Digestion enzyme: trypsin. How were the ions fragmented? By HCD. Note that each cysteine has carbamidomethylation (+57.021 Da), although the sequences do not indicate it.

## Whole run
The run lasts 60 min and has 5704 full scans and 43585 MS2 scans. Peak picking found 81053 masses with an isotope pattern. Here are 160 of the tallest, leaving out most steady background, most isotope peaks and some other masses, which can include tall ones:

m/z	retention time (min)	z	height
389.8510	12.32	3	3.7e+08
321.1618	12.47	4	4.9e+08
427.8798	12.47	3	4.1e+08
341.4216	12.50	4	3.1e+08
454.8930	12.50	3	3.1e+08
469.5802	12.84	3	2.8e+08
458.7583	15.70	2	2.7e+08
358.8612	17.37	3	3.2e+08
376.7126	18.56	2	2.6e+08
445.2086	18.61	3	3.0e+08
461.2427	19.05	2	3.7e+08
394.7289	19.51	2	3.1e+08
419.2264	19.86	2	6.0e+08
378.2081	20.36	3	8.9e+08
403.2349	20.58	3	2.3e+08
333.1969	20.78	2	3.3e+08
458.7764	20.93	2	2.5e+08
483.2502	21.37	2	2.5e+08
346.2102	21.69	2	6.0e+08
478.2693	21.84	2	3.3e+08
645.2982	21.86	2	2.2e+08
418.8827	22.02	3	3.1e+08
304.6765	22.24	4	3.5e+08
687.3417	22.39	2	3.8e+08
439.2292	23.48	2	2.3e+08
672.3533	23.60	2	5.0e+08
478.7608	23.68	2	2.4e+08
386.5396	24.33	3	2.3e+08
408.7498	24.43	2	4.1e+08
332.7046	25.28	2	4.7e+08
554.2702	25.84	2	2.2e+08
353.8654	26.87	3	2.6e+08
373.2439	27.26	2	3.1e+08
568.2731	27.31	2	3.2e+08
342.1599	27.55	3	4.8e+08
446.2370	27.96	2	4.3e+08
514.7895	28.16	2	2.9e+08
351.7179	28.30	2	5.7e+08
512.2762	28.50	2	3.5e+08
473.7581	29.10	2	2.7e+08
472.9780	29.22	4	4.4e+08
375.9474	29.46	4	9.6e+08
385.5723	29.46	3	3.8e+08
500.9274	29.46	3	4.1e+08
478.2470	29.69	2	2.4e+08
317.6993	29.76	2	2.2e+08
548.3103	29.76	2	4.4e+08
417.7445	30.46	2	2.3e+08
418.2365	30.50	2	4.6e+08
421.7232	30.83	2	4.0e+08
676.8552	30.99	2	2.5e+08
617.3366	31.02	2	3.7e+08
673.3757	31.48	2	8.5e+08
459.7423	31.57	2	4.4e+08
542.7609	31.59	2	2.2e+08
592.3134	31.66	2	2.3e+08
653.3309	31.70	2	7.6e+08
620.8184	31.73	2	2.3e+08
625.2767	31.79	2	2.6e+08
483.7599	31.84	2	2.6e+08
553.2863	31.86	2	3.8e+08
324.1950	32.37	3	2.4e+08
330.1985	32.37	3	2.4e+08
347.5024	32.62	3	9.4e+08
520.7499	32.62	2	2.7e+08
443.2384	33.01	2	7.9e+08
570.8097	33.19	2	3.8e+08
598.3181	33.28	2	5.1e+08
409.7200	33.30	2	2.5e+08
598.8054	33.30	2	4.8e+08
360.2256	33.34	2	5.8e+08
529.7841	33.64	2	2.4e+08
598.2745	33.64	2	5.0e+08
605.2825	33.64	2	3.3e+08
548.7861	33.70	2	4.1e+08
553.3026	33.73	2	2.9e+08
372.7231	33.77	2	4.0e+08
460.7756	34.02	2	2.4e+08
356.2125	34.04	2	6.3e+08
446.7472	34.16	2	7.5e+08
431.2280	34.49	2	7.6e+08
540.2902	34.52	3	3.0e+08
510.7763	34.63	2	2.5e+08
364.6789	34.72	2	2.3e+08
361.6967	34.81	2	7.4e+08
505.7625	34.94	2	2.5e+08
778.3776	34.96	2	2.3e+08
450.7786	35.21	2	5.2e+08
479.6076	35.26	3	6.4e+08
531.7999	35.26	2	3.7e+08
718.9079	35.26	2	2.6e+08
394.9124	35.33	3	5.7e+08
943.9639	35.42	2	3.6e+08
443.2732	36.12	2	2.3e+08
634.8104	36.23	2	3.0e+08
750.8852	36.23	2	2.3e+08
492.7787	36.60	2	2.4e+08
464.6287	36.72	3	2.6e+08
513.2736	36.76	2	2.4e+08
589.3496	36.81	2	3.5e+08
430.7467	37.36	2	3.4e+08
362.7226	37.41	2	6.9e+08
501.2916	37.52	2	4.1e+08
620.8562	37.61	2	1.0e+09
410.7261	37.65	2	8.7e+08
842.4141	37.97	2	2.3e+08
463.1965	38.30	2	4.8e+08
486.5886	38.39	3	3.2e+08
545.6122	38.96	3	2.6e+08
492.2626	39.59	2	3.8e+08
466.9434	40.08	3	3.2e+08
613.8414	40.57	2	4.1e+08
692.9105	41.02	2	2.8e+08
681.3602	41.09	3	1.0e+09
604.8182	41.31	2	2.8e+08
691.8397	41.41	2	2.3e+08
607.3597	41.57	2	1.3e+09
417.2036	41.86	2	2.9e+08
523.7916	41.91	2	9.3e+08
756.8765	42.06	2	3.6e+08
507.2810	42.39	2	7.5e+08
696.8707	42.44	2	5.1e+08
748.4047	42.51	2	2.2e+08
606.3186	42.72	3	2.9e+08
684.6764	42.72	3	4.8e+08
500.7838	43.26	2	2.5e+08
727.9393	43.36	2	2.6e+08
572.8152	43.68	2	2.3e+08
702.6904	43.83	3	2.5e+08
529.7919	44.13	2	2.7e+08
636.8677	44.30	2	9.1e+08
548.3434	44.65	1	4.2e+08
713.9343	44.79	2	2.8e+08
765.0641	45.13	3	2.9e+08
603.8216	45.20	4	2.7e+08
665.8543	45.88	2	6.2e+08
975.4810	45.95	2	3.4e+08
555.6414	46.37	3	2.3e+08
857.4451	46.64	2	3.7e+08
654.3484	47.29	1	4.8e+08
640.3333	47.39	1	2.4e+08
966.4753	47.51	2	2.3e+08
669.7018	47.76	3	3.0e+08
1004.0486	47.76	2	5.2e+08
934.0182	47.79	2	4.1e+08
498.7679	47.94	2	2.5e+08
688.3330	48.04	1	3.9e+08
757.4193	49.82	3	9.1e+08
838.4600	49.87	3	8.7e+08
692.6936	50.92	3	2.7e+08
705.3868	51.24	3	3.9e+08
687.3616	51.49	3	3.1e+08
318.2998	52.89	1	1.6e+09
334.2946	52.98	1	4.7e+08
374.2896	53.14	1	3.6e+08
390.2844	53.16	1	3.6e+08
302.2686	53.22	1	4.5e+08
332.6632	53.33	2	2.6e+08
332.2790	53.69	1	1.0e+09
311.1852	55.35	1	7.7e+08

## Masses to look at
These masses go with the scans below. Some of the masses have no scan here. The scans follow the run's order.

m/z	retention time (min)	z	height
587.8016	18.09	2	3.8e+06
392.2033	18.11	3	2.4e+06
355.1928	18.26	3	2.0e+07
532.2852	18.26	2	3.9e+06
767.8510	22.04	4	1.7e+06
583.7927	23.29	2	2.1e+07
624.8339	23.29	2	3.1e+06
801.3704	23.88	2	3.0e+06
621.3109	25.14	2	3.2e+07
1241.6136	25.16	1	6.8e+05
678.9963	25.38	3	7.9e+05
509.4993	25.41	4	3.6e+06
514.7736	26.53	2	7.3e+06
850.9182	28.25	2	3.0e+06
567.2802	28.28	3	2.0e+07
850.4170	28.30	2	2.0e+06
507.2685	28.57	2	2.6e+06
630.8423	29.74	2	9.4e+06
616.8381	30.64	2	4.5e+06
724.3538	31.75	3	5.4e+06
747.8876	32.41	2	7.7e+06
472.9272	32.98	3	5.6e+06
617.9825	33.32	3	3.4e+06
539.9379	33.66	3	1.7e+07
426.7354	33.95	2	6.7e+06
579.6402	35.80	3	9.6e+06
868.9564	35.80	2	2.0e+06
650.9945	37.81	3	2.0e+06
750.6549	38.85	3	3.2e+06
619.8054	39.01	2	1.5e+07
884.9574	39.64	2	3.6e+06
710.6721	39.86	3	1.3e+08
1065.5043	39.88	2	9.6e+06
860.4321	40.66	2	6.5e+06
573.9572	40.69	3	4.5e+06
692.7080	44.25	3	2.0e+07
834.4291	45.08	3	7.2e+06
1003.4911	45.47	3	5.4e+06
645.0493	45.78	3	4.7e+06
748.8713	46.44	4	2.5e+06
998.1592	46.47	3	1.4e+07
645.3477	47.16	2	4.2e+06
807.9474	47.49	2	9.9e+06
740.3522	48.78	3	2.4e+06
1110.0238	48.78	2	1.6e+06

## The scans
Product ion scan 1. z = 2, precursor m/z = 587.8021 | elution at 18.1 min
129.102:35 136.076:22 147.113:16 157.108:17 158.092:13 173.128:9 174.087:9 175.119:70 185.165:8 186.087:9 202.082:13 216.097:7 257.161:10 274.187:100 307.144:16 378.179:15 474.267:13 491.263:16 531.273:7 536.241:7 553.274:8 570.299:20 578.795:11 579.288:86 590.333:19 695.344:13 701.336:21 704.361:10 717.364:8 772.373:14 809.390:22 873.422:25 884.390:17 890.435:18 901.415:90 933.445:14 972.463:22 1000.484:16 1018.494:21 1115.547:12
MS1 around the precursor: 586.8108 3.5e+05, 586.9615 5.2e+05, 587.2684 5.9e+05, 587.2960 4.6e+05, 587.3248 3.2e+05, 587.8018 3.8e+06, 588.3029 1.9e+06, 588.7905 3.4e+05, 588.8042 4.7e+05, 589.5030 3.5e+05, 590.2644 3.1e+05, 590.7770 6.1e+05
Match: RQWTEAEVR
Confidence: high, 99%
Marked peaks:
175.12	y1 +R
274.19	y2 +V
474.27	y4 +AE
704.36	y6 +TE
890.44	y7 +W
1018.49	y8 +Q
701.34	b5
772.37	b6 +A
901.42	b7 +E
1000.48	b8 +V
157.11	y1-18
158.09	y1-17
257.16	y2-17
378.18	b6-17^2+
884.39	b7-17
873.42	a7
578.80	prec-18^2+
579.29	prec-17^2+

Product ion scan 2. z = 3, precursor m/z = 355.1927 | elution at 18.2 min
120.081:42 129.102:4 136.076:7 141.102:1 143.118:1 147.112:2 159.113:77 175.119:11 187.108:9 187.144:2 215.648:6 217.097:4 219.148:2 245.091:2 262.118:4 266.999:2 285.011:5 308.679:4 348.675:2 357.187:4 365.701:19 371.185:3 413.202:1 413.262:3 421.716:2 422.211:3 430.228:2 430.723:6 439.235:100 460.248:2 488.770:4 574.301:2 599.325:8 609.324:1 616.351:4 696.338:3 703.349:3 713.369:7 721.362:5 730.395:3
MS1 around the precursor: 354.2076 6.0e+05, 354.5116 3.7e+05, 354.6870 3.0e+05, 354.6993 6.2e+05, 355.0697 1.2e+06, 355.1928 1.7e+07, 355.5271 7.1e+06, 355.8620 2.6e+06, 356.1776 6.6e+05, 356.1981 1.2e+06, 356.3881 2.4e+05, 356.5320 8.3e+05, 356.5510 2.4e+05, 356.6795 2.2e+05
Match: SVFNGEVRR
Confidence: high, 99%
Marked peaks:
175.12	y1 +R
215.65	y3^2+ +VR
616.35	y5 +GE
308.68	y5^2+
730.40	y6 +N
365.70	y6^2+
439.24	y7^2+ +F
488.77	y8^2+ +V
187.11	b2 +SV
413.26	y3-17
599.33	y5-17
713.37	y6-17
357.19	y6-17^2+
430.23	y7-18^2+
430.72	y7-17^2+
159.11	a2
262.12	internal FN
120.08	immonium F

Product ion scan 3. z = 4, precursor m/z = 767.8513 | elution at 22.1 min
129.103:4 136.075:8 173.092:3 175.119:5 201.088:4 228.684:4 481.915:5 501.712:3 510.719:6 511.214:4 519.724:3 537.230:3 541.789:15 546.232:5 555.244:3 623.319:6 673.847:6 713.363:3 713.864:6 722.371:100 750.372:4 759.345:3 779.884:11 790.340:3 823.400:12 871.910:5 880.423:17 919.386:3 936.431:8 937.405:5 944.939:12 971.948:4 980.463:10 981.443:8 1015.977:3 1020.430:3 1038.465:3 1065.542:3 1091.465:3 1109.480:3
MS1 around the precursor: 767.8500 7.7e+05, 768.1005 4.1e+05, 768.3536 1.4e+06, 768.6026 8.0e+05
Match: ESQKDGYETAAENSDPTYPTQRPGAAER
Confidence: fairly high, 90%
Marked peaks:
175.12	y1 +R
541.79	y10^2+
623.32	y11^2+ +Y
673.85	y12^2+ +T
722.37	y13^2+ +P
481.92	y13^3+
779.88	y14^2+ +D
823.40	y15^2+ +S
880.42	y16^2+ +N
944.94	y17^2+ +E
980.46	y18^2+ +A
1015.98	y19^2+ +A
937.41	b8
519.72	b9^2+ +T
1109.48	b10 +A
555.24	b10^2+
1065.54	y10-17
713.36	y13-18^2+
713.86	y13-17^2+
871.91	y16-17^2+
936.43	y17-17^2+
971.95	y18-17^2+
790.34	b7-18
919.39	b8-18
1020.43	b9-18
510.72	b9-18^2+
511.21	b9-17^2+
1091.47	b10-18
546.23	b10-18^2+
173.09	internal TA
201.09	internal AE
136.08	immonium Y

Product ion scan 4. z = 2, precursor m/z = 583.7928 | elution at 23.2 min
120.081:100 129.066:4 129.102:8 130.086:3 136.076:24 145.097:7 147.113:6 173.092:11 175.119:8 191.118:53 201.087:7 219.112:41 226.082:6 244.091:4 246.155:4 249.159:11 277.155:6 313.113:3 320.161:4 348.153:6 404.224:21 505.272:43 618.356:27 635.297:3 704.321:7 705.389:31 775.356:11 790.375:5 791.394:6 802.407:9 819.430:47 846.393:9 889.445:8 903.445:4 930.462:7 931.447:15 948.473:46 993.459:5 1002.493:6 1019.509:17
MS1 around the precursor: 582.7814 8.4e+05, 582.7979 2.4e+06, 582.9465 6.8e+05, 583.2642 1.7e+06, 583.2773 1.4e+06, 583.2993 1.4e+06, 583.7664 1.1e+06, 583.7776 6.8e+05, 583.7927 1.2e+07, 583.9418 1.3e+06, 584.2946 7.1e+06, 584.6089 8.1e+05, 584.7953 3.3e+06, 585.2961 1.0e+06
Match: FAENSLTGTAR
Confidence: high, 99%
Marked peaks:
175.12	y1 +R
246.16	y2 +A
404.22	y4 +GT
505.27	y5 +T
618.36	y6 +L
705.39	y7 +S
819.43	y8 +N
948.47	y9 +E
1019.51	y10 +A
219.11	b2 +FA
348.15	b3 +E
802.41	y8-17
930.46	y9-18
931.45	y9-17
1002.49	y10-17
191.12	a2
320.16	a3
145.10	internal TA-28
173.09	internal TA
201.09	internal AE
226.08	internal EN-18
244.09	internal EN
120.08	immonium F

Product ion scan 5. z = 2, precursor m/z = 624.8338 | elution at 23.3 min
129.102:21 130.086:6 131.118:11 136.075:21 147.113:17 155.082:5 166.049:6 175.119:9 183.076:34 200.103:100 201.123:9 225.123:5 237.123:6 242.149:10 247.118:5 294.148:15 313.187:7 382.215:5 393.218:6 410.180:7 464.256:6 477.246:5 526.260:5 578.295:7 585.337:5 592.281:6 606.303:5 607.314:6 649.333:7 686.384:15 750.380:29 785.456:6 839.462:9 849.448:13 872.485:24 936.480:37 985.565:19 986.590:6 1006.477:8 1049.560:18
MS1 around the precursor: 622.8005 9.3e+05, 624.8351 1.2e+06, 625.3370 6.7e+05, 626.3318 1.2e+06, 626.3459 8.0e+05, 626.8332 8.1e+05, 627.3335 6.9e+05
Match: AQISVTANAVM(ox)K
Confidence: high, 99%
Marked peaks:
147.11	y1 +K
294.15	y2 +M(ox)
393.22	y3 +V
464.26	y4 +A
578.30	y5 +N
649.33	y6 +A
750.38	y7 +T
849.45	y8 +V
936.48	y9 +S
1049.56	y10 +I
200.10	b2 +AQ
313.19	b3 +I
129.10	y1-18
130.09	y1-17
585.34	y6-64
686.38	y7-64
785.46	y8-64
872.49	y9-64
985.57	y10-64
183.08	b2-17
201.12	internal IS
242.15	internal QI

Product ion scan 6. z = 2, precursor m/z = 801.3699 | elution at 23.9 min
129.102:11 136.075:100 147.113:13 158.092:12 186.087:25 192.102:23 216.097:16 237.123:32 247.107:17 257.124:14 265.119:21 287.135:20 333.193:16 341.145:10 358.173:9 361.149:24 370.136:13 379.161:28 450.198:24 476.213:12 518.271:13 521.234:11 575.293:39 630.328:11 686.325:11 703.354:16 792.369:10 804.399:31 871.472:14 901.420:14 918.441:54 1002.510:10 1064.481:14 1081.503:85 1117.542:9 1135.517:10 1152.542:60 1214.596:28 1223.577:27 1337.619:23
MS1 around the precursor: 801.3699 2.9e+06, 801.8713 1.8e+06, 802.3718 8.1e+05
Match: QGSDPDMAAVNVQNR
Confidence: fairly high, 90%
Marked peaks:
630.33	y5
871.47	y8 +AAV
1002.51	y9 +M
1117.54	y10 +D
1214.60	y11 +P
186.09	b2 +QG
370.14	b4-18
158.09	a2
792.37	prec-18^2+

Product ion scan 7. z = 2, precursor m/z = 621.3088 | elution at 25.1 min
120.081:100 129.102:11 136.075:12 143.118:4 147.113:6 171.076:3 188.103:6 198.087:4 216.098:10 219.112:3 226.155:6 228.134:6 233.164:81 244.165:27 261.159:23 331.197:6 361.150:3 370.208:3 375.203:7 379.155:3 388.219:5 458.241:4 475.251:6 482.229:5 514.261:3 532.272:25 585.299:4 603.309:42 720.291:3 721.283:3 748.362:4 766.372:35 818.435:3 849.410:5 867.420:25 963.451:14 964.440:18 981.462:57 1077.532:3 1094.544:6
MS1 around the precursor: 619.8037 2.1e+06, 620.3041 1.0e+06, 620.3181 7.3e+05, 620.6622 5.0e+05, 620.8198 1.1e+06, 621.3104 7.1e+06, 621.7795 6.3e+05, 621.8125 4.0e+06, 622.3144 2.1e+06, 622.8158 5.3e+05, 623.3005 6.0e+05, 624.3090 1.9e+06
Match: FLNTYAGSGSPK
Confidence: high, 99%
Marked peaks:
147.11	y1 +K
244.17	y2 +P
331.20	y3 +S
388.22	y4 +G
475.25	y5 +S
532.27	y6 +G
603.31	y7 +A
766.37	y8 +Y
867.42	y9 +T
981.46	y10 +N
1094.54	y11 +L
261.16	b2 +FL
375.20	b3 +N
129.10	y1-18
226.16	y2-18
370.21	y4-18
514.26	y6-18
585.30	y7-18
748.36	y8-18
849.41	y9-18
963.45	y10-18
964.44	y10-17
482.23	y10-18^2+
458.24	b4-18
233.16	a2
188.10	internal NT-28
198.09	internal NT-18
216.10	internal NT
228.13	internal LN
120.08	immonium F
136.08	immonium Y

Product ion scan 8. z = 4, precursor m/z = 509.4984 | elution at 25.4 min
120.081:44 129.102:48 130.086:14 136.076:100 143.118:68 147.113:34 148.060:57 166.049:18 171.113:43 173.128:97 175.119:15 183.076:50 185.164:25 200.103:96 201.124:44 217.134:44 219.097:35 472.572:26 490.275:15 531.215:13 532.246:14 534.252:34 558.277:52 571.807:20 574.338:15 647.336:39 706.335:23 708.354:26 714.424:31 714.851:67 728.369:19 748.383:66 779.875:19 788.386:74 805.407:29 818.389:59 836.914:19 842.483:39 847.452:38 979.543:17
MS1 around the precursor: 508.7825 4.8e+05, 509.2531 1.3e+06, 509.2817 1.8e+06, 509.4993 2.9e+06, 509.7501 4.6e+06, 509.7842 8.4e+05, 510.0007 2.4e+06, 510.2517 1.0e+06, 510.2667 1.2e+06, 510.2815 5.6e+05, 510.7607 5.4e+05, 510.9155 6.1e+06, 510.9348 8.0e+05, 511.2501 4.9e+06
Match: AQYPFGNDYHQTVRPNK
Confidence: high, 99%
Marked peaks:
147.11	y1 +K
714.42	y6
842.48	y7 +Q
979.54	y8 +H
490.28	y8^2+
571.81	y9^2+ +Y
714.85	y12^2+ +GND
788.39	y13^2+ +F
836.91	y14^2+ +P
558.28	y14^3+
200.10	b2 +AQ
129.10	y1-18
130.09	y1-17
706.34	y12-17^2+
779.88	y13-17^2+
183.08	b2-17
173.13	internal TV-28
201.12	internal TV
120.08	immonium F
136.08	immonium Y

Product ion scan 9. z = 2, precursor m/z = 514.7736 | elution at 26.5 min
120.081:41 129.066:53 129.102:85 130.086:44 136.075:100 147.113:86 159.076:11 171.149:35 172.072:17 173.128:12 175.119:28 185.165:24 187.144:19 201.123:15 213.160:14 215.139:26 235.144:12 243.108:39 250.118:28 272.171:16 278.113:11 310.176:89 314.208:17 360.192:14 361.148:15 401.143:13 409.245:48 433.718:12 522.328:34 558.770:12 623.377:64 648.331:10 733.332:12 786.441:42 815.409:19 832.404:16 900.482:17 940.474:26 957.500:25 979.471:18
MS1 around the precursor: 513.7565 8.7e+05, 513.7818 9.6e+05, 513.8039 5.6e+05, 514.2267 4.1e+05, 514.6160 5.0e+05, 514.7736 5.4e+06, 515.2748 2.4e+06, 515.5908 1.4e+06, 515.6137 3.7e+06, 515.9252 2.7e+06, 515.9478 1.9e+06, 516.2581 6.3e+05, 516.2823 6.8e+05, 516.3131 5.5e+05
Match: AGNYTIVYK
Confidence: high, 99%
Marked peaks:
147.11	y1 +K
310.18	y2 +Y
409.25	y3 +V
522.33	y4 +I
623.38	y5 +T
786.44	y6 +Y
900.48	y7 +N
957.50	y8 +G
129.07	b2 +AG
243.11	b3 +N
129.10	y1-18
130.09	y1-17
940.47	y8-17
172.07	internal GN
185.17	internal IV-28
187.14	internal TI-28
213.16	internal IV
215.14	internal TI
250.12	internal NY-28
278.11	internal NY
314.21	internal TIV
136.08	immonium Y

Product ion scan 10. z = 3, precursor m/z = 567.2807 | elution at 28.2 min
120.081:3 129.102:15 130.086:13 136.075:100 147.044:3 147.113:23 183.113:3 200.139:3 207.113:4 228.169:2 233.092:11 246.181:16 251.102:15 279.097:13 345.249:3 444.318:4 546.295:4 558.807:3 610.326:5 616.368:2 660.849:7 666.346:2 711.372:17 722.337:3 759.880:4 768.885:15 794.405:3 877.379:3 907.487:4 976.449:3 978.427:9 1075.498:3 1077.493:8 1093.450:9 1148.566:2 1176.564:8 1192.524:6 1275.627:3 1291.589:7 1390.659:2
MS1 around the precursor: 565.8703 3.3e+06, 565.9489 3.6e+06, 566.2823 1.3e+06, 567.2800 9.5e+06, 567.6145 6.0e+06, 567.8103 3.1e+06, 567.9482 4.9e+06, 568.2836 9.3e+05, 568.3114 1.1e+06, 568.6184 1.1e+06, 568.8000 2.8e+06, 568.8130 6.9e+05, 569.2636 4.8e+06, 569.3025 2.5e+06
Match: YDTTQGRFDGDVVVK
Confidence: high, 99%
Marked peaks:
147.11	y1 +K
246.18	y2 +V
345.25	y3 +V
444.32	y4 +V
616.37	y6 +GD
546.30	y10^2+
610.33	y11^2+ +Q
660.85	y12^2+ +T
711.37	y13^2+ +T
768.89	y14^2+ +D
279.10	b2 +YD
129.10	y1-18
130.09	y1-17
228.17	y2-18
759.88	y14-18^2+
251.10	a2
120.08	immonium F
136.08	immonium Y

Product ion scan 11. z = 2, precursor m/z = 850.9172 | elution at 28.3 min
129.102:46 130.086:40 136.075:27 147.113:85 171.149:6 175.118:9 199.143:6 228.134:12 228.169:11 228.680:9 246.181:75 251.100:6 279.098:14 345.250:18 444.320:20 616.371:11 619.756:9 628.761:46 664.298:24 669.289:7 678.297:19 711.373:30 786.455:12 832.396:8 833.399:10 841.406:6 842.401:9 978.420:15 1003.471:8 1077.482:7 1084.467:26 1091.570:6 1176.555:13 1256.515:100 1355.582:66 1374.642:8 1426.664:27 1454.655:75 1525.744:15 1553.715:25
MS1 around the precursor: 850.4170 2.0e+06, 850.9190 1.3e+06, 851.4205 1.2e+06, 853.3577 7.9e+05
Match: YDTTQGRFDGDVVVK as its M+1 isotope
Confidence: high, 99%
Marked peaks:
147.11	y1 +K
246.18	y2 +V
345.25	y3 +V
444.32	y4 +V
616.37	y6 +GD
711.37	y13^2+
279.10	b2 +YD
1084.47	b9
1256.52	b11 +GD
628.76	b11^2+
1355.58	b12 +V
678.30	b12^2+
1454.66	b13 +V
1553.72	b14 +V
129.10	y1-18
130.09	y1-17
228.17	y2-18
619.76	b11-18^2+
669.29	b12-18^2+
251.10	a2
1426.66	a13
841.41	prec-18^2+
171.15	internal VV-28
199.14	internal VV
136.08	immonium Y

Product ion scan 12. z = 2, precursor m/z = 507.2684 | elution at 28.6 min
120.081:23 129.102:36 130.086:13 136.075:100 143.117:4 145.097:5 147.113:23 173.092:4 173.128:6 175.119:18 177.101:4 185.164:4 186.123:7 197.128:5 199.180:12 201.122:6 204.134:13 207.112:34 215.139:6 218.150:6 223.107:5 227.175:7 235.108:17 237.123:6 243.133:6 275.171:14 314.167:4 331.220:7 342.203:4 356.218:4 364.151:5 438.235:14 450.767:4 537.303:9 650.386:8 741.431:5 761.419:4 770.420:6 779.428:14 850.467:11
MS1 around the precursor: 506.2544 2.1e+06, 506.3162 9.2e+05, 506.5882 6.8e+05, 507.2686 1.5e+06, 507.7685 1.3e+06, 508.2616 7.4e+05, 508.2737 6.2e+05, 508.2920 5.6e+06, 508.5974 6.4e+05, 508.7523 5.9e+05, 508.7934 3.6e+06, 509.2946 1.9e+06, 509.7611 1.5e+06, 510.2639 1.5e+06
Match: YAELVYAGK
Confidence: high, 99%
Marked peaks:
147.11	y1 +K
204.13	y2 +G
275.17	y3 +A
438.24	y4 +Y
537.30	y5 +V
650.39	y6 +L
779.43	y7 +E
850.47	y8 +A
235.11	b2 +YA
364.15	b3 +E
129.10	y1-18
130.09	y1-17
186.12	y2-18
761.42	y7-18
207.11	a2
215.14	internal EL-28
243.13	internal EL
342.20	internal ELV
136.08	immonium Y

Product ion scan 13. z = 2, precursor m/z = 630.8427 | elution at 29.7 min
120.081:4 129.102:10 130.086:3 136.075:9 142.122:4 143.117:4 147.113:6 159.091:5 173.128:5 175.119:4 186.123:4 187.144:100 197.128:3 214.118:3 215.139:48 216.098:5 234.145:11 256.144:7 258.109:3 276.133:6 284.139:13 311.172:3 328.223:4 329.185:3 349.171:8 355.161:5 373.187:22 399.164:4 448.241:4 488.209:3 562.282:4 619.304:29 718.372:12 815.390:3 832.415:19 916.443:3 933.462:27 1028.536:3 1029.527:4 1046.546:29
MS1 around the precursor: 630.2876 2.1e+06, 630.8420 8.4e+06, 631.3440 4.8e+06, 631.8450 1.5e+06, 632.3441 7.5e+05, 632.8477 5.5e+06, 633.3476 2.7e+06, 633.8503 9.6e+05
Match: TILTNVGNVDSK
Confidence: high, 99%
Marked peaks:
147.11	y1 +K
234.15	y2 +S
349.17	y3 +D
448.24	y4 +V
562.28	y5 +N
619.30	y6 +G
718.37	y7 +V
832.42	y8 +N
933.46	y9 +T
1046.55	y10 +L
215.14	b2 +TI
328.22	b3 +L
129.10	y1-18
130.09	y1-17
815.39	y8-17
916.44	y9-17
1028.54	y10-18
1029.53	y10-17
197.13	b2-18
187.14	a2
186.12	internal NV-28
214.12	internal NV
216.10	internal TN

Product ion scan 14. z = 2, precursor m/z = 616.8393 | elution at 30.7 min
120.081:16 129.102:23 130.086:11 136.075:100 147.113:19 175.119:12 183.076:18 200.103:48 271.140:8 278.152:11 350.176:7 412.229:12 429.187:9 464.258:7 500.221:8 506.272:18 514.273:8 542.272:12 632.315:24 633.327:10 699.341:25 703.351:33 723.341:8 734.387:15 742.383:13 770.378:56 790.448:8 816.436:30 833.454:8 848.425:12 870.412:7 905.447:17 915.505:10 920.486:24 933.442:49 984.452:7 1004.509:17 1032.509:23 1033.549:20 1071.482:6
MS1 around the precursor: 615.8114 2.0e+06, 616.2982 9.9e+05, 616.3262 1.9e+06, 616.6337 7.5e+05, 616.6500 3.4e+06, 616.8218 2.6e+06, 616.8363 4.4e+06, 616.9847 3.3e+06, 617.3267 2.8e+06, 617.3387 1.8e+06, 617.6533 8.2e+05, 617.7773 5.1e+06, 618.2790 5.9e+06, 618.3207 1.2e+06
Against scan 5, the neutral mass is about 15.99 Da lighter. Recurring here: that scan's b2 and y1. Shifted by that mass: scan 5's y2 to 278.15, y7 to 734.39, y8 to 833.45, y9 to 920.49.
Match: AQISVTANAVMK
Confidence: high, 99%
Marked peaks:
147.11	y1 +K
278.15	y2 +M
734.39	y7
833.45	y8 +V
920.49	y9 +S
200.10	b2 +AQ
129.10	y1-18
130.09	y1-17
183.08	b2-17

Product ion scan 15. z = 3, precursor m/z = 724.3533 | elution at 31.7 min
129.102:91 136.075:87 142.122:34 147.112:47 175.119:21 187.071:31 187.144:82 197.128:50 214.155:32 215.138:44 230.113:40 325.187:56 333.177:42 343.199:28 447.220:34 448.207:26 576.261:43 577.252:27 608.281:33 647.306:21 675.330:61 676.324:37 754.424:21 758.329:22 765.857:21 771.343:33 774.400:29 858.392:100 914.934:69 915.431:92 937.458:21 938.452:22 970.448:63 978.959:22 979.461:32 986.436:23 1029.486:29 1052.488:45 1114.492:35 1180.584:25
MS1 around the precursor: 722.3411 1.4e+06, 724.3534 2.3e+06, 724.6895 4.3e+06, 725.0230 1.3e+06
Match: LTQLGEEGYKDYVVENGEK
Confidence: high, 99%
Marked peaks:
147.11	y1 +K
333.18	y3 +GE
447.22	y4 +N
576.26	y5 +E
675.33	y6 +V
774.40	y7 +V
937.46	y8 +Y
1052.49	y9 +D
1180.58	y10 +K
858.39	y15^2+
914.93	y16^2+ +L
978.96	y17^2+ +Q
1029.49	y18^2+ +T
215.14	b2 +LT
343.20	b3 +Q
129.10	y1-18
970.45	y17-17^2+
197.13	b2-18
325.19	b3-18
187.14	a2
187.07	internal GE
230.11	internal TQ
136.08	immonium Y
915.43	y16^2+ isotope
979.46	y17^2+ isotope

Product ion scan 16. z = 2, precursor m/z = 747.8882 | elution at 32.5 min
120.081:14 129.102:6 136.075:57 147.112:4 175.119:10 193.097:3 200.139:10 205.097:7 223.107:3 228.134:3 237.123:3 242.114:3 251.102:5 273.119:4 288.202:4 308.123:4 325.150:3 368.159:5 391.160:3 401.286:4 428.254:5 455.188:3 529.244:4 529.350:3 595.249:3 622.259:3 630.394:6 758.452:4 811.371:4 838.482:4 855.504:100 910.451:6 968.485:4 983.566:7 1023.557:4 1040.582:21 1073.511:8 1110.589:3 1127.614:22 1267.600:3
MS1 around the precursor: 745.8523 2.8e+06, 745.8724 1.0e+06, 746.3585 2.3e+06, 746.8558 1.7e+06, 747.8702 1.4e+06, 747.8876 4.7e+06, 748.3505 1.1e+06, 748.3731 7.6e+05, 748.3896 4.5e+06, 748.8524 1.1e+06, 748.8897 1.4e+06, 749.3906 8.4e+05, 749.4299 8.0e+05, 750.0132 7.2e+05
Match: FGYSGQPQTQLIR
Confidence: low, 50%
Alternatives: FGYSGQPQTQIIR [low, 50%]
Marked peaks, taking the likeliest candidate:
175.12	y1 +R
288.20	y2 +I
401.29	y3 +L
529.35	y4 +Q
630.39	y5 +T
758.45	y6 +Q
855.50	y7 +P
428.25	y7^2+
983.57	y8 +Q
1040.58	y9 +G
1127.61	y10 +S
205.10	b2 +FG
368.16	b3 +Y
455.19	b4 +S
838.48	y7-17
1023.56	y9-17
1110.59	y10-17
622.26	b6-18
223.11	internal YS-28
251.10	internal YS
273.12	internal SGQ
308.12	internal GYS
120.08	immonium F
136.08	immonium Y

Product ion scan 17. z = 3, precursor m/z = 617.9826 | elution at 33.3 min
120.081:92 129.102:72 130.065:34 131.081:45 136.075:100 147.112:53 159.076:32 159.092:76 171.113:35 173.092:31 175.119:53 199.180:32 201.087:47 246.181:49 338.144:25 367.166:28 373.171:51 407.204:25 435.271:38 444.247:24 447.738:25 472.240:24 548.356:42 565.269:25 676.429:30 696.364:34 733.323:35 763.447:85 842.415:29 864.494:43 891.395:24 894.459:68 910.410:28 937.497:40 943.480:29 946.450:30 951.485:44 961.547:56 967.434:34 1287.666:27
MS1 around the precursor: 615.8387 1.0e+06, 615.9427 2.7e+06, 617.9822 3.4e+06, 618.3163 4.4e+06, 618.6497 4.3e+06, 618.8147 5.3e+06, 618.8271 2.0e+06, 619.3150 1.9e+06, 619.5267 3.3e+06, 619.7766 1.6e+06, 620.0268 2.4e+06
Match: GTPTHAPNDPTSQILFR
Confidence: high, 99%
Marked peaks:
175.12	y1 +R
435.27	y3 +LF
548.36	y4 +I
763.45	y6 +SQ
864.49	y7 +T
961.55	y8 +P
1287.67	y11 +PND
159.08	b2 +GT
565.27	b6
891.40	b9 +PND
131.08	a2
407.20	internal PTHA
120.08	immonium F

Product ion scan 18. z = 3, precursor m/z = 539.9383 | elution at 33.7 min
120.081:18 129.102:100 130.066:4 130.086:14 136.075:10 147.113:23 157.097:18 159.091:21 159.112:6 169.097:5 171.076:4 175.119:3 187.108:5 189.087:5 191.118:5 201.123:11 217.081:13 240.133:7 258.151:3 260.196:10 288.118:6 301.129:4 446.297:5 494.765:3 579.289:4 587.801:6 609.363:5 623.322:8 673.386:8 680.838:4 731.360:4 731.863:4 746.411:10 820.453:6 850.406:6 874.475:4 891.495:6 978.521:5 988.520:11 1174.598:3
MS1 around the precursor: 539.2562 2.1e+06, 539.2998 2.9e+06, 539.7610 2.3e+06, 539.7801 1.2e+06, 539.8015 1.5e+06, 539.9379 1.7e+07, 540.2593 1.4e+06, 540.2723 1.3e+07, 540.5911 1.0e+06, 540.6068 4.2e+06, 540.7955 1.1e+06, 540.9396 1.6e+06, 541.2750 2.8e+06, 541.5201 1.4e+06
Match: GVTDAWNQHYSVIK
Confidence: high, 99%
Marked peaks:
147.11	y1 +K
260.20	y2 +I
446.30	y4 +SV
609.36	y5 +Y
874.48	y7 +QH
988.52	y8 +N
494.77	y8^2+
1174.60	y9 +W
587.80	y9^2+
623.32	y10^2+ +A
680.84	y11^2+ +D
731.36	y12^2+ +T
157.10	b2 +GV
130.09	y1-17
579.29	y9-17^2+
240.13	b3-18
129.10	a2
159.11	internal SV-28
169.10	internal SV-18
187.11	internal SV
189.09	internal TD-28
201.12	internal VT
217.08	internal TD
288.12	internal TDA
301.13	internal WN
136.08	immonium Y
159.09	immonium W
731.86	y12^2+ isotope

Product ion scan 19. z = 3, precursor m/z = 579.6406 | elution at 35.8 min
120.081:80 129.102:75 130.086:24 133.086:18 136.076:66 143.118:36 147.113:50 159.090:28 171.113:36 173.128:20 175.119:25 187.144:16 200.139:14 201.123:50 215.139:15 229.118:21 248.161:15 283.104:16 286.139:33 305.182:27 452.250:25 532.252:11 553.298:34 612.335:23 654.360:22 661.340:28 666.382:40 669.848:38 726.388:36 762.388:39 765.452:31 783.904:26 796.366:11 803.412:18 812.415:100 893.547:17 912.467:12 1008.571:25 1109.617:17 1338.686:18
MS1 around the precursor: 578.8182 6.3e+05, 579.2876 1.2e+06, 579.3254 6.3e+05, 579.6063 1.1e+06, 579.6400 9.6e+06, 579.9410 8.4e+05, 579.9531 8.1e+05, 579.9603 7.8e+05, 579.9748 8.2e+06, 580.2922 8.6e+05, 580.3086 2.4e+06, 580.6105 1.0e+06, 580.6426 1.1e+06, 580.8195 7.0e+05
Match: LGDIDNTDKVLTFGTK
Confidence: high, 99%
Marked peaks:
147.11	y1 +K
248.16	y2 +T
305.18	y3 +G
452.25	y4 +F
553.30	y5 +T
666.38	y6 +L
765.45	y7 +V
893.55	y8 +K
1008.57	y9 +D
1109.62	y10 +T
612.34	y11^2+ +N
1338.69	y12 +D
669.85	y12^2+
726.39	y13^2+ +I
783.90	y14^2+ +D
812.42	y15^2+ +G
171.11	b2 +LG
286.14	b3 +D
129.10	y1-18
130.09	y1-17
661.34	y12-17^2+
803.41	y15-18^2+
143.12	a2
187.14	internal LT-28
201.12	internal DI-28
215.14	internal LT
229.12	internal DI
120.08	immonium F

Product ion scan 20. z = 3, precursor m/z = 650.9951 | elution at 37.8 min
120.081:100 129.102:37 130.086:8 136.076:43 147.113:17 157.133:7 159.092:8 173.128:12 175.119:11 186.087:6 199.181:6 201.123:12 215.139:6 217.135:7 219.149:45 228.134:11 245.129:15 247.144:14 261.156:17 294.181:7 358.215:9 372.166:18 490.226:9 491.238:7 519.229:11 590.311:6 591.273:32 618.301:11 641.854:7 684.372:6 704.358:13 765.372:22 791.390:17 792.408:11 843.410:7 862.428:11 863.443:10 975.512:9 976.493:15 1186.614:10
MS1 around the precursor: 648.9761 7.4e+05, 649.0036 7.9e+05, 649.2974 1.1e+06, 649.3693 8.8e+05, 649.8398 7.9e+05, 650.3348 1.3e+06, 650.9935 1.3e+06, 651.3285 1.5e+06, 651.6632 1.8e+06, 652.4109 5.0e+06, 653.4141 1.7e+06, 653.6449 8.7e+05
Match: FVYAHFPINASITNDNK
Confidence: high, 99%
Marked peaks:
147.11	y1 +K
261.16	y2 +N
490.23	y4 +ND
591.27	y5 +T
704.36	y6 +I
791.39	y7 +S
1186.61	y11
247.14	b2 +FV
618.30	b5 +YAH
765.37	b6 +F
862.43	b7 +P
975.51	b8 +I
129.10	y1-18
130.09	y1-17
219.15	a2
590.31	a5
173.13	internal SI-28
186.09	internal NA
201.12	internal SI
215.14	internal IT
217.14	internal FP-28
228.13	internal IN
245.13	internal FP
358.22	internal FPI
372.17	internal YAH
120.08	immonium F
136.08	immonium Y

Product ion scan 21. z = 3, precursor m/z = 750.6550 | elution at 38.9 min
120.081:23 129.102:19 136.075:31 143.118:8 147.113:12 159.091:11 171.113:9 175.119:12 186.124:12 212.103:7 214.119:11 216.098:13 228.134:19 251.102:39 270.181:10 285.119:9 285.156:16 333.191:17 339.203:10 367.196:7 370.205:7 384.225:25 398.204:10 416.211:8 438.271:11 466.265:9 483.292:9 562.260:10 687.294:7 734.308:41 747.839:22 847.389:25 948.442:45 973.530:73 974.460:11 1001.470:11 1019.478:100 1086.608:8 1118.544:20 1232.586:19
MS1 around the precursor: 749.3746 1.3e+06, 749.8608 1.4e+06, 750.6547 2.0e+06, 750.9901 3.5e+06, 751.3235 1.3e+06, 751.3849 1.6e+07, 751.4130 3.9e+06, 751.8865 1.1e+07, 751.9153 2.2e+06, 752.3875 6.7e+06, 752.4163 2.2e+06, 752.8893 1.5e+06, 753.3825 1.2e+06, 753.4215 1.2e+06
Match: not identified

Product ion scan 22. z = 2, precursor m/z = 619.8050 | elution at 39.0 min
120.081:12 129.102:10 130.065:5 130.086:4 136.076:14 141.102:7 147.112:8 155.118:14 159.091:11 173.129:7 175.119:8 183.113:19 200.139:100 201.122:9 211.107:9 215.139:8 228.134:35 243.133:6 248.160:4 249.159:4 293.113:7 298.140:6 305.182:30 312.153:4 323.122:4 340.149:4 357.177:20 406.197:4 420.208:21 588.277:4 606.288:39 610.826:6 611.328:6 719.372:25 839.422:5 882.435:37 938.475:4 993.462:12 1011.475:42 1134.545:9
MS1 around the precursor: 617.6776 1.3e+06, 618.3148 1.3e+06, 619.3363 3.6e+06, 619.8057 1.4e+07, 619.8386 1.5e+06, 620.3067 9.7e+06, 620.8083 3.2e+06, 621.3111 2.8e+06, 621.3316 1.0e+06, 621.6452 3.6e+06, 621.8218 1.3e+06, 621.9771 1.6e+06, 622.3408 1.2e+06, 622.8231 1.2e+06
Match: NLEYLWDGTK
Confidence: medium, 75%
Alternatives: NLEYIWDGTK [very low, 20%]
Marked peaks, taking the likeliest candidate:
147.11	y1 +K
248.16	y2 +T
305.18	y3 +G
420.21	y4 +D
606.29	y5 +W
719.37	y6 +L
882.44	y7 +Y
1011.48	y8 +E
228.13	b2 +NL
357.18	b3 +E
129.10	y1-18
130.09	y1-17
588.28	y5-18
993.46	y8-18
211.11	b2-17
340.15	b3-17
200.14	a2
215.14	internal LE-28
243.13	internal LE
293.11	internal EY
406.20	internal LEY
136.08	immonium Y
159.09	immonium W

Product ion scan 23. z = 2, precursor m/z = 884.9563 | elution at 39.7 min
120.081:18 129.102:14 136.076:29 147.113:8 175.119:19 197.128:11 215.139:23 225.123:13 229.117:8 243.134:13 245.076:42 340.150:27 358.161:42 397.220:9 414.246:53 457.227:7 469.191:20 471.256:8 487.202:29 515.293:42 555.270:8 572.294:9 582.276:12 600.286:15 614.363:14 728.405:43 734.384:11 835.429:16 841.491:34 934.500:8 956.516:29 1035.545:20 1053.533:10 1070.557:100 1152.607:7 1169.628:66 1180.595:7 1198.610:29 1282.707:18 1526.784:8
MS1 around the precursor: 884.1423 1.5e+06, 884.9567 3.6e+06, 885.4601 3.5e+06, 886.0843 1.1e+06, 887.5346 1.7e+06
Match: ELDELVNDINVTPAAR
Confidence: high, 99%
Marked peaks:
175.12	y1 +R
414.25	y4 +PAA
515.29	y5 +T
614.36	y6 +V
728.41	y7 +N
841.49	y8 +I
956.52	y9 +D
1070.56	y10 +N
1169.63	y11 +V
1282.71	y12 +L
1526.78	y14 +DE
243.13	b2 +EL
358.16	b3 +D
487.20	b4 +E
600.29	b5 +L
397.22	y4-17
1053.53	y10-17
1152.61	y11-17
225.12	b2-18
340.15	b3-18
469.19	b4-18
582.28	b5-18
215.14	a2
572.29	a5
229.12	internal LD
245.08	internal DE
457.23	internal DELV

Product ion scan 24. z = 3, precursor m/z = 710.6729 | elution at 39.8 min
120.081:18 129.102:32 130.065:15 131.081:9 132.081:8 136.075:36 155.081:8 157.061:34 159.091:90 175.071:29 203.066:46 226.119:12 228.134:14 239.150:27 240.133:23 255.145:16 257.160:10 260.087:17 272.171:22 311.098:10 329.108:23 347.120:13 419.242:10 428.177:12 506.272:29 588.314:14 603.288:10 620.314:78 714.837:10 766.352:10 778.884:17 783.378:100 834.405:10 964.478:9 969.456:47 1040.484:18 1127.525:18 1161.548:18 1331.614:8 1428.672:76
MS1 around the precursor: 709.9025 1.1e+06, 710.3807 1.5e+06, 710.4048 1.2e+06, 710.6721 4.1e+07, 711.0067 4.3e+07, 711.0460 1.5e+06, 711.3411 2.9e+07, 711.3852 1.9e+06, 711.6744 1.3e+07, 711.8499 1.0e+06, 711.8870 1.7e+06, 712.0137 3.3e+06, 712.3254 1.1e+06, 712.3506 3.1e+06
Match: SDGSVQKPGFSAWYNSFPR
Confidence: high, 99%
Marked peaks:
272.17	y2 +PR
419.24	y3 +F
506.27	y4 +S
620.31	y5 +N
783.38	y6 +Y
969.46	y7 +W
1040.48	y8 +A
1127.53	y9 +S
1331.61	y11 +GF
1428.67	y12 +P
714.84	y12^2+
778.88	y13^2+ +K
964.48	y17^2+
203.07	b2 +SD
260.09	b3 +G
347.12	b4 +S
1161.55	b12
255.15	y2-17
603.29	y5-17
766.35	y6-17
834.41	y14-17^2+
329.11	b4-18
428.18	b5-18
175.07	a2
155.08	internal PG
228.13	internal VQ
257.16	internal QK
120.08	immonium F
136.08	immonium Y
159.09	immonium W

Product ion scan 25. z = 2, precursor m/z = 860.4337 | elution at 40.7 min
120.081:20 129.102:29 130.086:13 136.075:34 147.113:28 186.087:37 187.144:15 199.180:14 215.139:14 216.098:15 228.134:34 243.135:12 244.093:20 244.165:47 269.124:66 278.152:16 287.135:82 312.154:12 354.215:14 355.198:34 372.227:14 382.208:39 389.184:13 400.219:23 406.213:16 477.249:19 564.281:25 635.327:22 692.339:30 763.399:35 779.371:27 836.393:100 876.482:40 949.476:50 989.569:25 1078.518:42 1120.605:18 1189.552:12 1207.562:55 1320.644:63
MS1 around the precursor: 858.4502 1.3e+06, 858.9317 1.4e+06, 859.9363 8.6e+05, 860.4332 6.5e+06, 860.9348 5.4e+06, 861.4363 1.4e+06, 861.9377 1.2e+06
Match: ANTILEELGSGASAQMK
Confidence: high, 99%
Marked peaks:
147.11	y1 +K
278.15	y2 +M
406.21	y3 +Q
477.25	y4 +A
564.28	y5 +S
692.34	y7 +GA
779.37	y8 +S
836.39	y9 +G
949.48	y10 +L
1078.52	y11 +E
1207.56	y12 +E
1320.64	y13 +L
186.09	b2 +AN
287.14	b3 +T
400.22	b4 +I
129.10	y1-18
130.09	y1-17
389.18	y3-17
1189.55	y12-18
269.12	b3-18
382.21	b4-18
187.14	internal TI-28
215.14	internal TI
216.10	internal NT
243.14	internal LE

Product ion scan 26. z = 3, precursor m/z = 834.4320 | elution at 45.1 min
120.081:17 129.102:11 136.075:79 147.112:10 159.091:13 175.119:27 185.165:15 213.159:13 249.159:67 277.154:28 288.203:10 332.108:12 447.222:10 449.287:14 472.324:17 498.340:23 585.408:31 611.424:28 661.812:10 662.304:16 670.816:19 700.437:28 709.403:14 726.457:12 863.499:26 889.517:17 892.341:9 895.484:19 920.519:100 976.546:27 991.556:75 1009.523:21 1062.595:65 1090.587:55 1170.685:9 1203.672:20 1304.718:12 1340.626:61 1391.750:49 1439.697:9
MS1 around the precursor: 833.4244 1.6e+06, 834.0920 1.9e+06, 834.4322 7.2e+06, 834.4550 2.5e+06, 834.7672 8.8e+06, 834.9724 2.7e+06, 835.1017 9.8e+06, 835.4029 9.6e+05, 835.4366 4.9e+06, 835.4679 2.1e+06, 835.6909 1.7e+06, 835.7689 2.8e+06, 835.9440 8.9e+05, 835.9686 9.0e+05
Match: IVVHPYWNTDDVAAGYDIALLR
Confidence: high, 99%
Marked peaks:
175.12	y1 +R
288.20	y2 +L
472.32	y4 +AL
585.41	y5 +I
700.44	y6 +D
863.50	y7 +Y
920.52	y8 +G
991.56	y9 +A
1062.60	y10 +A
213.16	b2 +IV
449.29	b4 +VH
709.40	b6 +PY
895.48	b7 +W
1009.52	b8 +N
1340.63	b11 +TDD
670.82	b11^2+
1439.70	b12 +V
661.81	b11-18^2+
662.30	b11-17^2+
185.17	a2
332.11	internal TDD
136.08	immonium Y
159.09	immonium W

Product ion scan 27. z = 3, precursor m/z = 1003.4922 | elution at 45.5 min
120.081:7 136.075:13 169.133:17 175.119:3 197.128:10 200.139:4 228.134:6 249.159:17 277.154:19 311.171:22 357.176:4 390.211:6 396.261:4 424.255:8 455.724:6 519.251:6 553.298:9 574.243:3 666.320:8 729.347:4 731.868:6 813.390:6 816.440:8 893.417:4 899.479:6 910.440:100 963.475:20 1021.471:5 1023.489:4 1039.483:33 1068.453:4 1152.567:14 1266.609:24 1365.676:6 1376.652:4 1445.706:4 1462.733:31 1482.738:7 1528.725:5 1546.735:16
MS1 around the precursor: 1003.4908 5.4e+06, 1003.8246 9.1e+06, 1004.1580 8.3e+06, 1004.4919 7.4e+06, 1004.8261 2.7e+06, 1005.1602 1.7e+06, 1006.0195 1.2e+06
Match: LYIAAFHM(ox)PPSSGSAPVNLEPFFESAGR
Confidence: high, 99%
Marked peaks:
175.12	y1 +R
390.21	y4 +SAG
519.25	y5 +E
666.32	y6 +F
813.39	y7 +F
910.44	y8 +P
455.72	y8^2+
1039.48	y9 +E
1152.57	y10 +L
1266.61	y11 +N
1365.68	y12 +V
1462.73	y13 +P
731.87	y13^2+
277.15	b2 +LY
816.44	b7
963.48	b8 +M(ox)
1546.74	b15
893.42	y8-17
1021.47	y9-18
1445.71	y13-17
899.48	b8-64
729.35	b14-18^2+
1482.74	b15-64
1528.73	b15-18
249.16	a2
169.13	internal PV-28
197.13	internal PV
200.14	internal NL-28
228.13	internal NL
311.17	internal PVN
357.18	internal NLE
424.26	internal PVNL
553.30	internal PVNLE
120.08	immonium F
136.08	immonium Y

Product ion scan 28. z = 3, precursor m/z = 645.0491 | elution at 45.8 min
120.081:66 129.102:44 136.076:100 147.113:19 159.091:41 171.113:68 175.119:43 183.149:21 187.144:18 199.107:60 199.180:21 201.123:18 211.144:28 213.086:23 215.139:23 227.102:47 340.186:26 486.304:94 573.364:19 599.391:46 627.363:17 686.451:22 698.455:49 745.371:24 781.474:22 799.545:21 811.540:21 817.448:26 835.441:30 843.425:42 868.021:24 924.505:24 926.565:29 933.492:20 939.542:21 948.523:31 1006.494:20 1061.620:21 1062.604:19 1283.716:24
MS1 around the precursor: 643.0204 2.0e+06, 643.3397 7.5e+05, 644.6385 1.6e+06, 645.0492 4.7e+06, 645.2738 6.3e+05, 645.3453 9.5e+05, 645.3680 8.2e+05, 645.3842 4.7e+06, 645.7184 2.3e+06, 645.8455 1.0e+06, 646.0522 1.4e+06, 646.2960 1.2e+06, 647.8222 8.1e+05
Match: PTPLLKDELDIVIPTIR
Confidence: high, 99%
Marked peaks:
175.12	y1 +R
486.30	y4 +PTI
599.39	y5 +I
698.46	y6 +V
811.54	y7 +I
926.57	y8 +D
1283.72	y11 +DEL
868.02	y15^2+
199.11	b2 +PT
171.11	a2

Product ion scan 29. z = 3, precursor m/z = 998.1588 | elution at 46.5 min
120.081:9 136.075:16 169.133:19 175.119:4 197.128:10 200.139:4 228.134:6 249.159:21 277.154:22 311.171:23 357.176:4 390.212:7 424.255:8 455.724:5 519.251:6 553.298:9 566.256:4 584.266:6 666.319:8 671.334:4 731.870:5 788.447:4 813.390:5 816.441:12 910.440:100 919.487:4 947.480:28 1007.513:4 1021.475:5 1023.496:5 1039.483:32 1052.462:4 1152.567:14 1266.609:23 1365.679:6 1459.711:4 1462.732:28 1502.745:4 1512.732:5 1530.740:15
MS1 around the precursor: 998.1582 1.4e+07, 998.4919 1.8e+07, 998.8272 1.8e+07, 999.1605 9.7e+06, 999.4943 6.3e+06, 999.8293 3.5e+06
Relative to scan 27, the neutral mass is about 16.00 Da lighter. The peaks in common include that scan's y8, y8^2+, y9, y10, y11, y12, y13 and y13^2+. Shifted by that mass: scan 27's b8 to 947.48, b15 to 1530.74.
Match: LYIAAFHMPPSSGSAPVNLEPFFESAGR
Confidence: high, 99%
Marked peaks:
175.12	y1 +R
390.21	y4 +SAG
519.25	y5 +E
666.32	y6 +F
813.39	y7 +F
910.44	y8 +P
455.72	y8^2+
1039.48	y9 +E
1152.57	y10 +L
1266.61	y11 +N
1365.68	y12 +V
1462.73	y13 +P
731.87	y13^2+
1023.50	y20^2+
277.15	b2 +LY
816.44	b7
947.48	b8 +M
1459.71	b14
1530.74	b15 +A
1021.48	y9-18
1512.73	b15-18
249.16	a2
788.45	a7
919.49	a8
1502.75	a15
169.13	internal PV-28
197.13	internal PV
200.14	internal NL-28
228.13	internal NL
311.17	internal PVN
357.18	internal NLE
424.26	internal PVNL
553.30	internal PVNLE
120.08	immonium F
136.08	immonium Y

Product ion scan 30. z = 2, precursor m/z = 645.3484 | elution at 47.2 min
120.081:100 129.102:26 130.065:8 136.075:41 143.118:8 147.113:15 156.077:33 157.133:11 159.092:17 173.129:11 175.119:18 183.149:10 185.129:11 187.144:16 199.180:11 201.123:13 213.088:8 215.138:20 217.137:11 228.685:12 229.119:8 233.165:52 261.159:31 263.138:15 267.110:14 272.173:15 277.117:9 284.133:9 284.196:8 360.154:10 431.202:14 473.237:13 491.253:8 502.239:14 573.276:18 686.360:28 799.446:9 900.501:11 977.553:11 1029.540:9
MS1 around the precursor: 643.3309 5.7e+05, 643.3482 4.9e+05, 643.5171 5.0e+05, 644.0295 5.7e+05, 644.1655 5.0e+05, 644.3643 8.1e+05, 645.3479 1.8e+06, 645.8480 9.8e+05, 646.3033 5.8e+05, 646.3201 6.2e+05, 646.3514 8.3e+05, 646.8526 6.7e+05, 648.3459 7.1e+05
Match: IFETILAAFQH
Confidence: high, 99%
Marked peaks:
156.08	y1 +H
284.13	y2 +Q
431.20	y3 +F
502.24	y4 +A
573.28	y5 +A
686.36	y6 +L
799.45	y7 +I
900.50	y8 +T
1029.54	y9 +E
261.16	b2 +IF
491.25	b4 +ET
267.11	y2-17
473.24	b4-18
233.17	a2
157.13	internal LA-28
185.13	internal LA
187.14	internal TI-28
215.14	internal TI
277.12	internal FE
120.08	immonium F

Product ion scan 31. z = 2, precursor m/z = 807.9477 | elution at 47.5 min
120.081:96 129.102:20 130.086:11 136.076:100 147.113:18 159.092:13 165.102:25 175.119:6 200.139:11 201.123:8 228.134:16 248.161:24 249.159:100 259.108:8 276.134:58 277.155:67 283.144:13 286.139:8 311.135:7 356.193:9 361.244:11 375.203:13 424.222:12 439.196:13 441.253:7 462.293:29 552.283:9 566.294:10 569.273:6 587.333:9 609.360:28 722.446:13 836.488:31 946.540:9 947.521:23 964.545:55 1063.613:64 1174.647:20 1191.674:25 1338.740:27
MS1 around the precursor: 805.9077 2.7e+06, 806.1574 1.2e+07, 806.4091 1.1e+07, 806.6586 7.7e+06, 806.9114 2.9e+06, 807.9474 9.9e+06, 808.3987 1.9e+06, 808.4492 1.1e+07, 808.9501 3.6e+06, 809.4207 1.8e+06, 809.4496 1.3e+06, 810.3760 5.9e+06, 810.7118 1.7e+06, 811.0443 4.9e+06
Match: LYFQVQNLFTLTK
Confidence: high, 99%
Marked peaks:
147.11	y1 +K
248.16	y2 +T
361.24	y3 +L
462.29	y4 +T
609.36	y5 +F
722.45	y6 +L
836.49	y7 +N
964.55	y8 +Q
1063.61	y9 +V
1191.67	y10 +Q
1338.74	y11 +F
277.16	b2 +LY
424.22	b3 +F
552.28	b4 +Q
129.10	y1-18
130.09	y1-17
946.54	y8-18
947.52	y8-17
1174.65	y10-17
587.33	y10-18^2+
249.16	a2
200.14	internal QV-28
228.13	internal QV
276.13	internal FQ
356.19	internal QVQ
375.20	internal FQV
439.20	internal YFQ
120.08	immonium F
136.08	immonium Y

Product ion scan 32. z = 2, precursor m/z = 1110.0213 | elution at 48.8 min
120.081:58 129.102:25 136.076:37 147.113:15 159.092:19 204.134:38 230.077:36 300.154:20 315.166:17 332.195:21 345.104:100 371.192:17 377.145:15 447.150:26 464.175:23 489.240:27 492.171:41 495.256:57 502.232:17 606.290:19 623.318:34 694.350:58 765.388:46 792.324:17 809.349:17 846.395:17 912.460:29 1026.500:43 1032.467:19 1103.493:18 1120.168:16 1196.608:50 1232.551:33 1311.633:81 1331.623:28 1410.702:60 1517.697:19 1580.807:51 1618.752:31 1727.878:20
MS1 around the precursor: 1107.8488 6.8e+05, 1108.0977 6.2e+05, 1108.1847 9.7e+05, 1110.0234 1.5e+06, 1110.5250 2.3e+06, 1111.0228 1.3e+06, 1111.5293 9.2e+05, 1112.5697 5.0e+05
Match: LADAMVTWVEAWDEINNNK
Confidence: high, 99%
Marked peaks:
147.11	y1 +K
489.24	y4 +NNN
846.40	y7 +DEI
1032.47	y8 +W
1232.55	y10 +EA
1331.62	y11 +V
1517.70	y12 +W
1618.75	y13 +T
300.15	b3 +LAD
371.19	b4 +A
502.23	b5 +M
129.10	y1-18
159.09	immonium W

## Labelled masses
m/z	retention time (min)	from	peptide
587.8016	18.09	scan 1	RQWTEAEVR
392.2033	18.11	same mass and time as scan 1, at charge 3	RQWTEAEVR
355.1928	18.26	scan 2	SVFNGEVRR
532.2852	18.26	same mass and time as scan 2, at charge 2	SVFNGEVRR
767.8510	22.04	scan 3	ESQKDGYETAAENSDPTYPTQRPGAAER
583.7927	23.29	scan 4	FAENSLTGTAR
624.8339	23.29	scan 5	AQISVTANAVM(ox)K
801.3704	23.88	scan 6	QGSDPDMAAVNVQNR
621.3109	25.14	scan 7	FLNTYAGSGSPK
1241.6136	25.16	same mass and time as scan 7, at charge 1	FLNTYAGSGSPK
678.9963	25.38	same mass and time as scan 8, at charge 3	AQYPFGNDYHQTVRPNK
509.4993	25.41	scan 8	AQYPFGNDYHQTVRPNK
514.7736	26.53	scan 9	AGNYTIVYK
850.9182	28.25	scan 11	YDTTQGRFDGDVVVK as its M+1 isotope
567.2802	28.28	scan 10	YDTTQGRFDGDVVVK
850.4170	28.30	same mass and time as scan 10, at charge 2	YDTTQGRFDGDVVVK
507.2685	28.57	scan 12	YAELVYAGK
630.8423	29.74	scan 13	TILTNVGNVDSK
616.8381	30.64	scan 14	AQISVTANAVMK
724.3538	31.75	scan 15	LTQLGEEGYKDYVVENGEK
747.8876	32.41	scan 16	FGYSGQPQTQLIR (I or L uncertain)
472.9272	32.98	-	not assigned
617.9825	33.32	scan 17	GTPTHAPNDPTSQILFR
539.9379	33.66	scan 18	GVTDAWNQHYSVIK
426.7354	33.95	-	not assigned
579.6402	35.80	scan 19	LGDIDNTDKVLTFGTK
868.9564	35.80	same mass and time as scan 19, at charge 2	LGDIDNTDKVLTFGTK
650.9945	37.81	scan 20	FVYAHFPINASITNDNK
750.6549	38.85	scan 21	not assigned
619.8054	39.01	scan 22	NLEYLWDGTK (I or L uncertain)
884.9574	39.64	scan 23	ELDELVNDINVTPAAR
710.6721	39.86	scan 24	SDGSVQKPGFSAWYNSFPR
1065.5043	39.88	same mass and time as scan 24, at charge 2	SDGSVQKPGFSAWYNSFPR
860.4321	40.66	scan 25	ANTILEELGSGASAQMK
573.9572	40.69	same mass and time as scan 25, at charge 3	ANTILEELGSGASAQMK
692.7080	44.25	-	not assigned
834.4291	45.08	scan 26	IVVHPYWNTDDVAAGYDIALLR
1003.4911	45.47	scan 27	LYIAAFHM(ox)PPSSGSAPVNLEPFFESAGR
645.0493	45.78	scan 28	PTPLLKDELDIVIPTIR
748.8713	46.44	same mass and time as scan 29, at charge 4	LYIAAFHMPPSSGSAPVNLEPFFESAGR
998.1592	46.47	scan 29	LYIAAFHMPPSSGSAPVNLEPFFESAGR
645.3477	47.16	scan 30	IFETILAAFQH
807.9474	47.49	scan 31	LYFQVQNLFTLTK
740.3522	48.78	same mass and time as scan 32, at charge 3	LADAMVTWVEAWDEINNNK
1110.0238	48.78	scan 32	LADAMVTWVEAWDEINNNK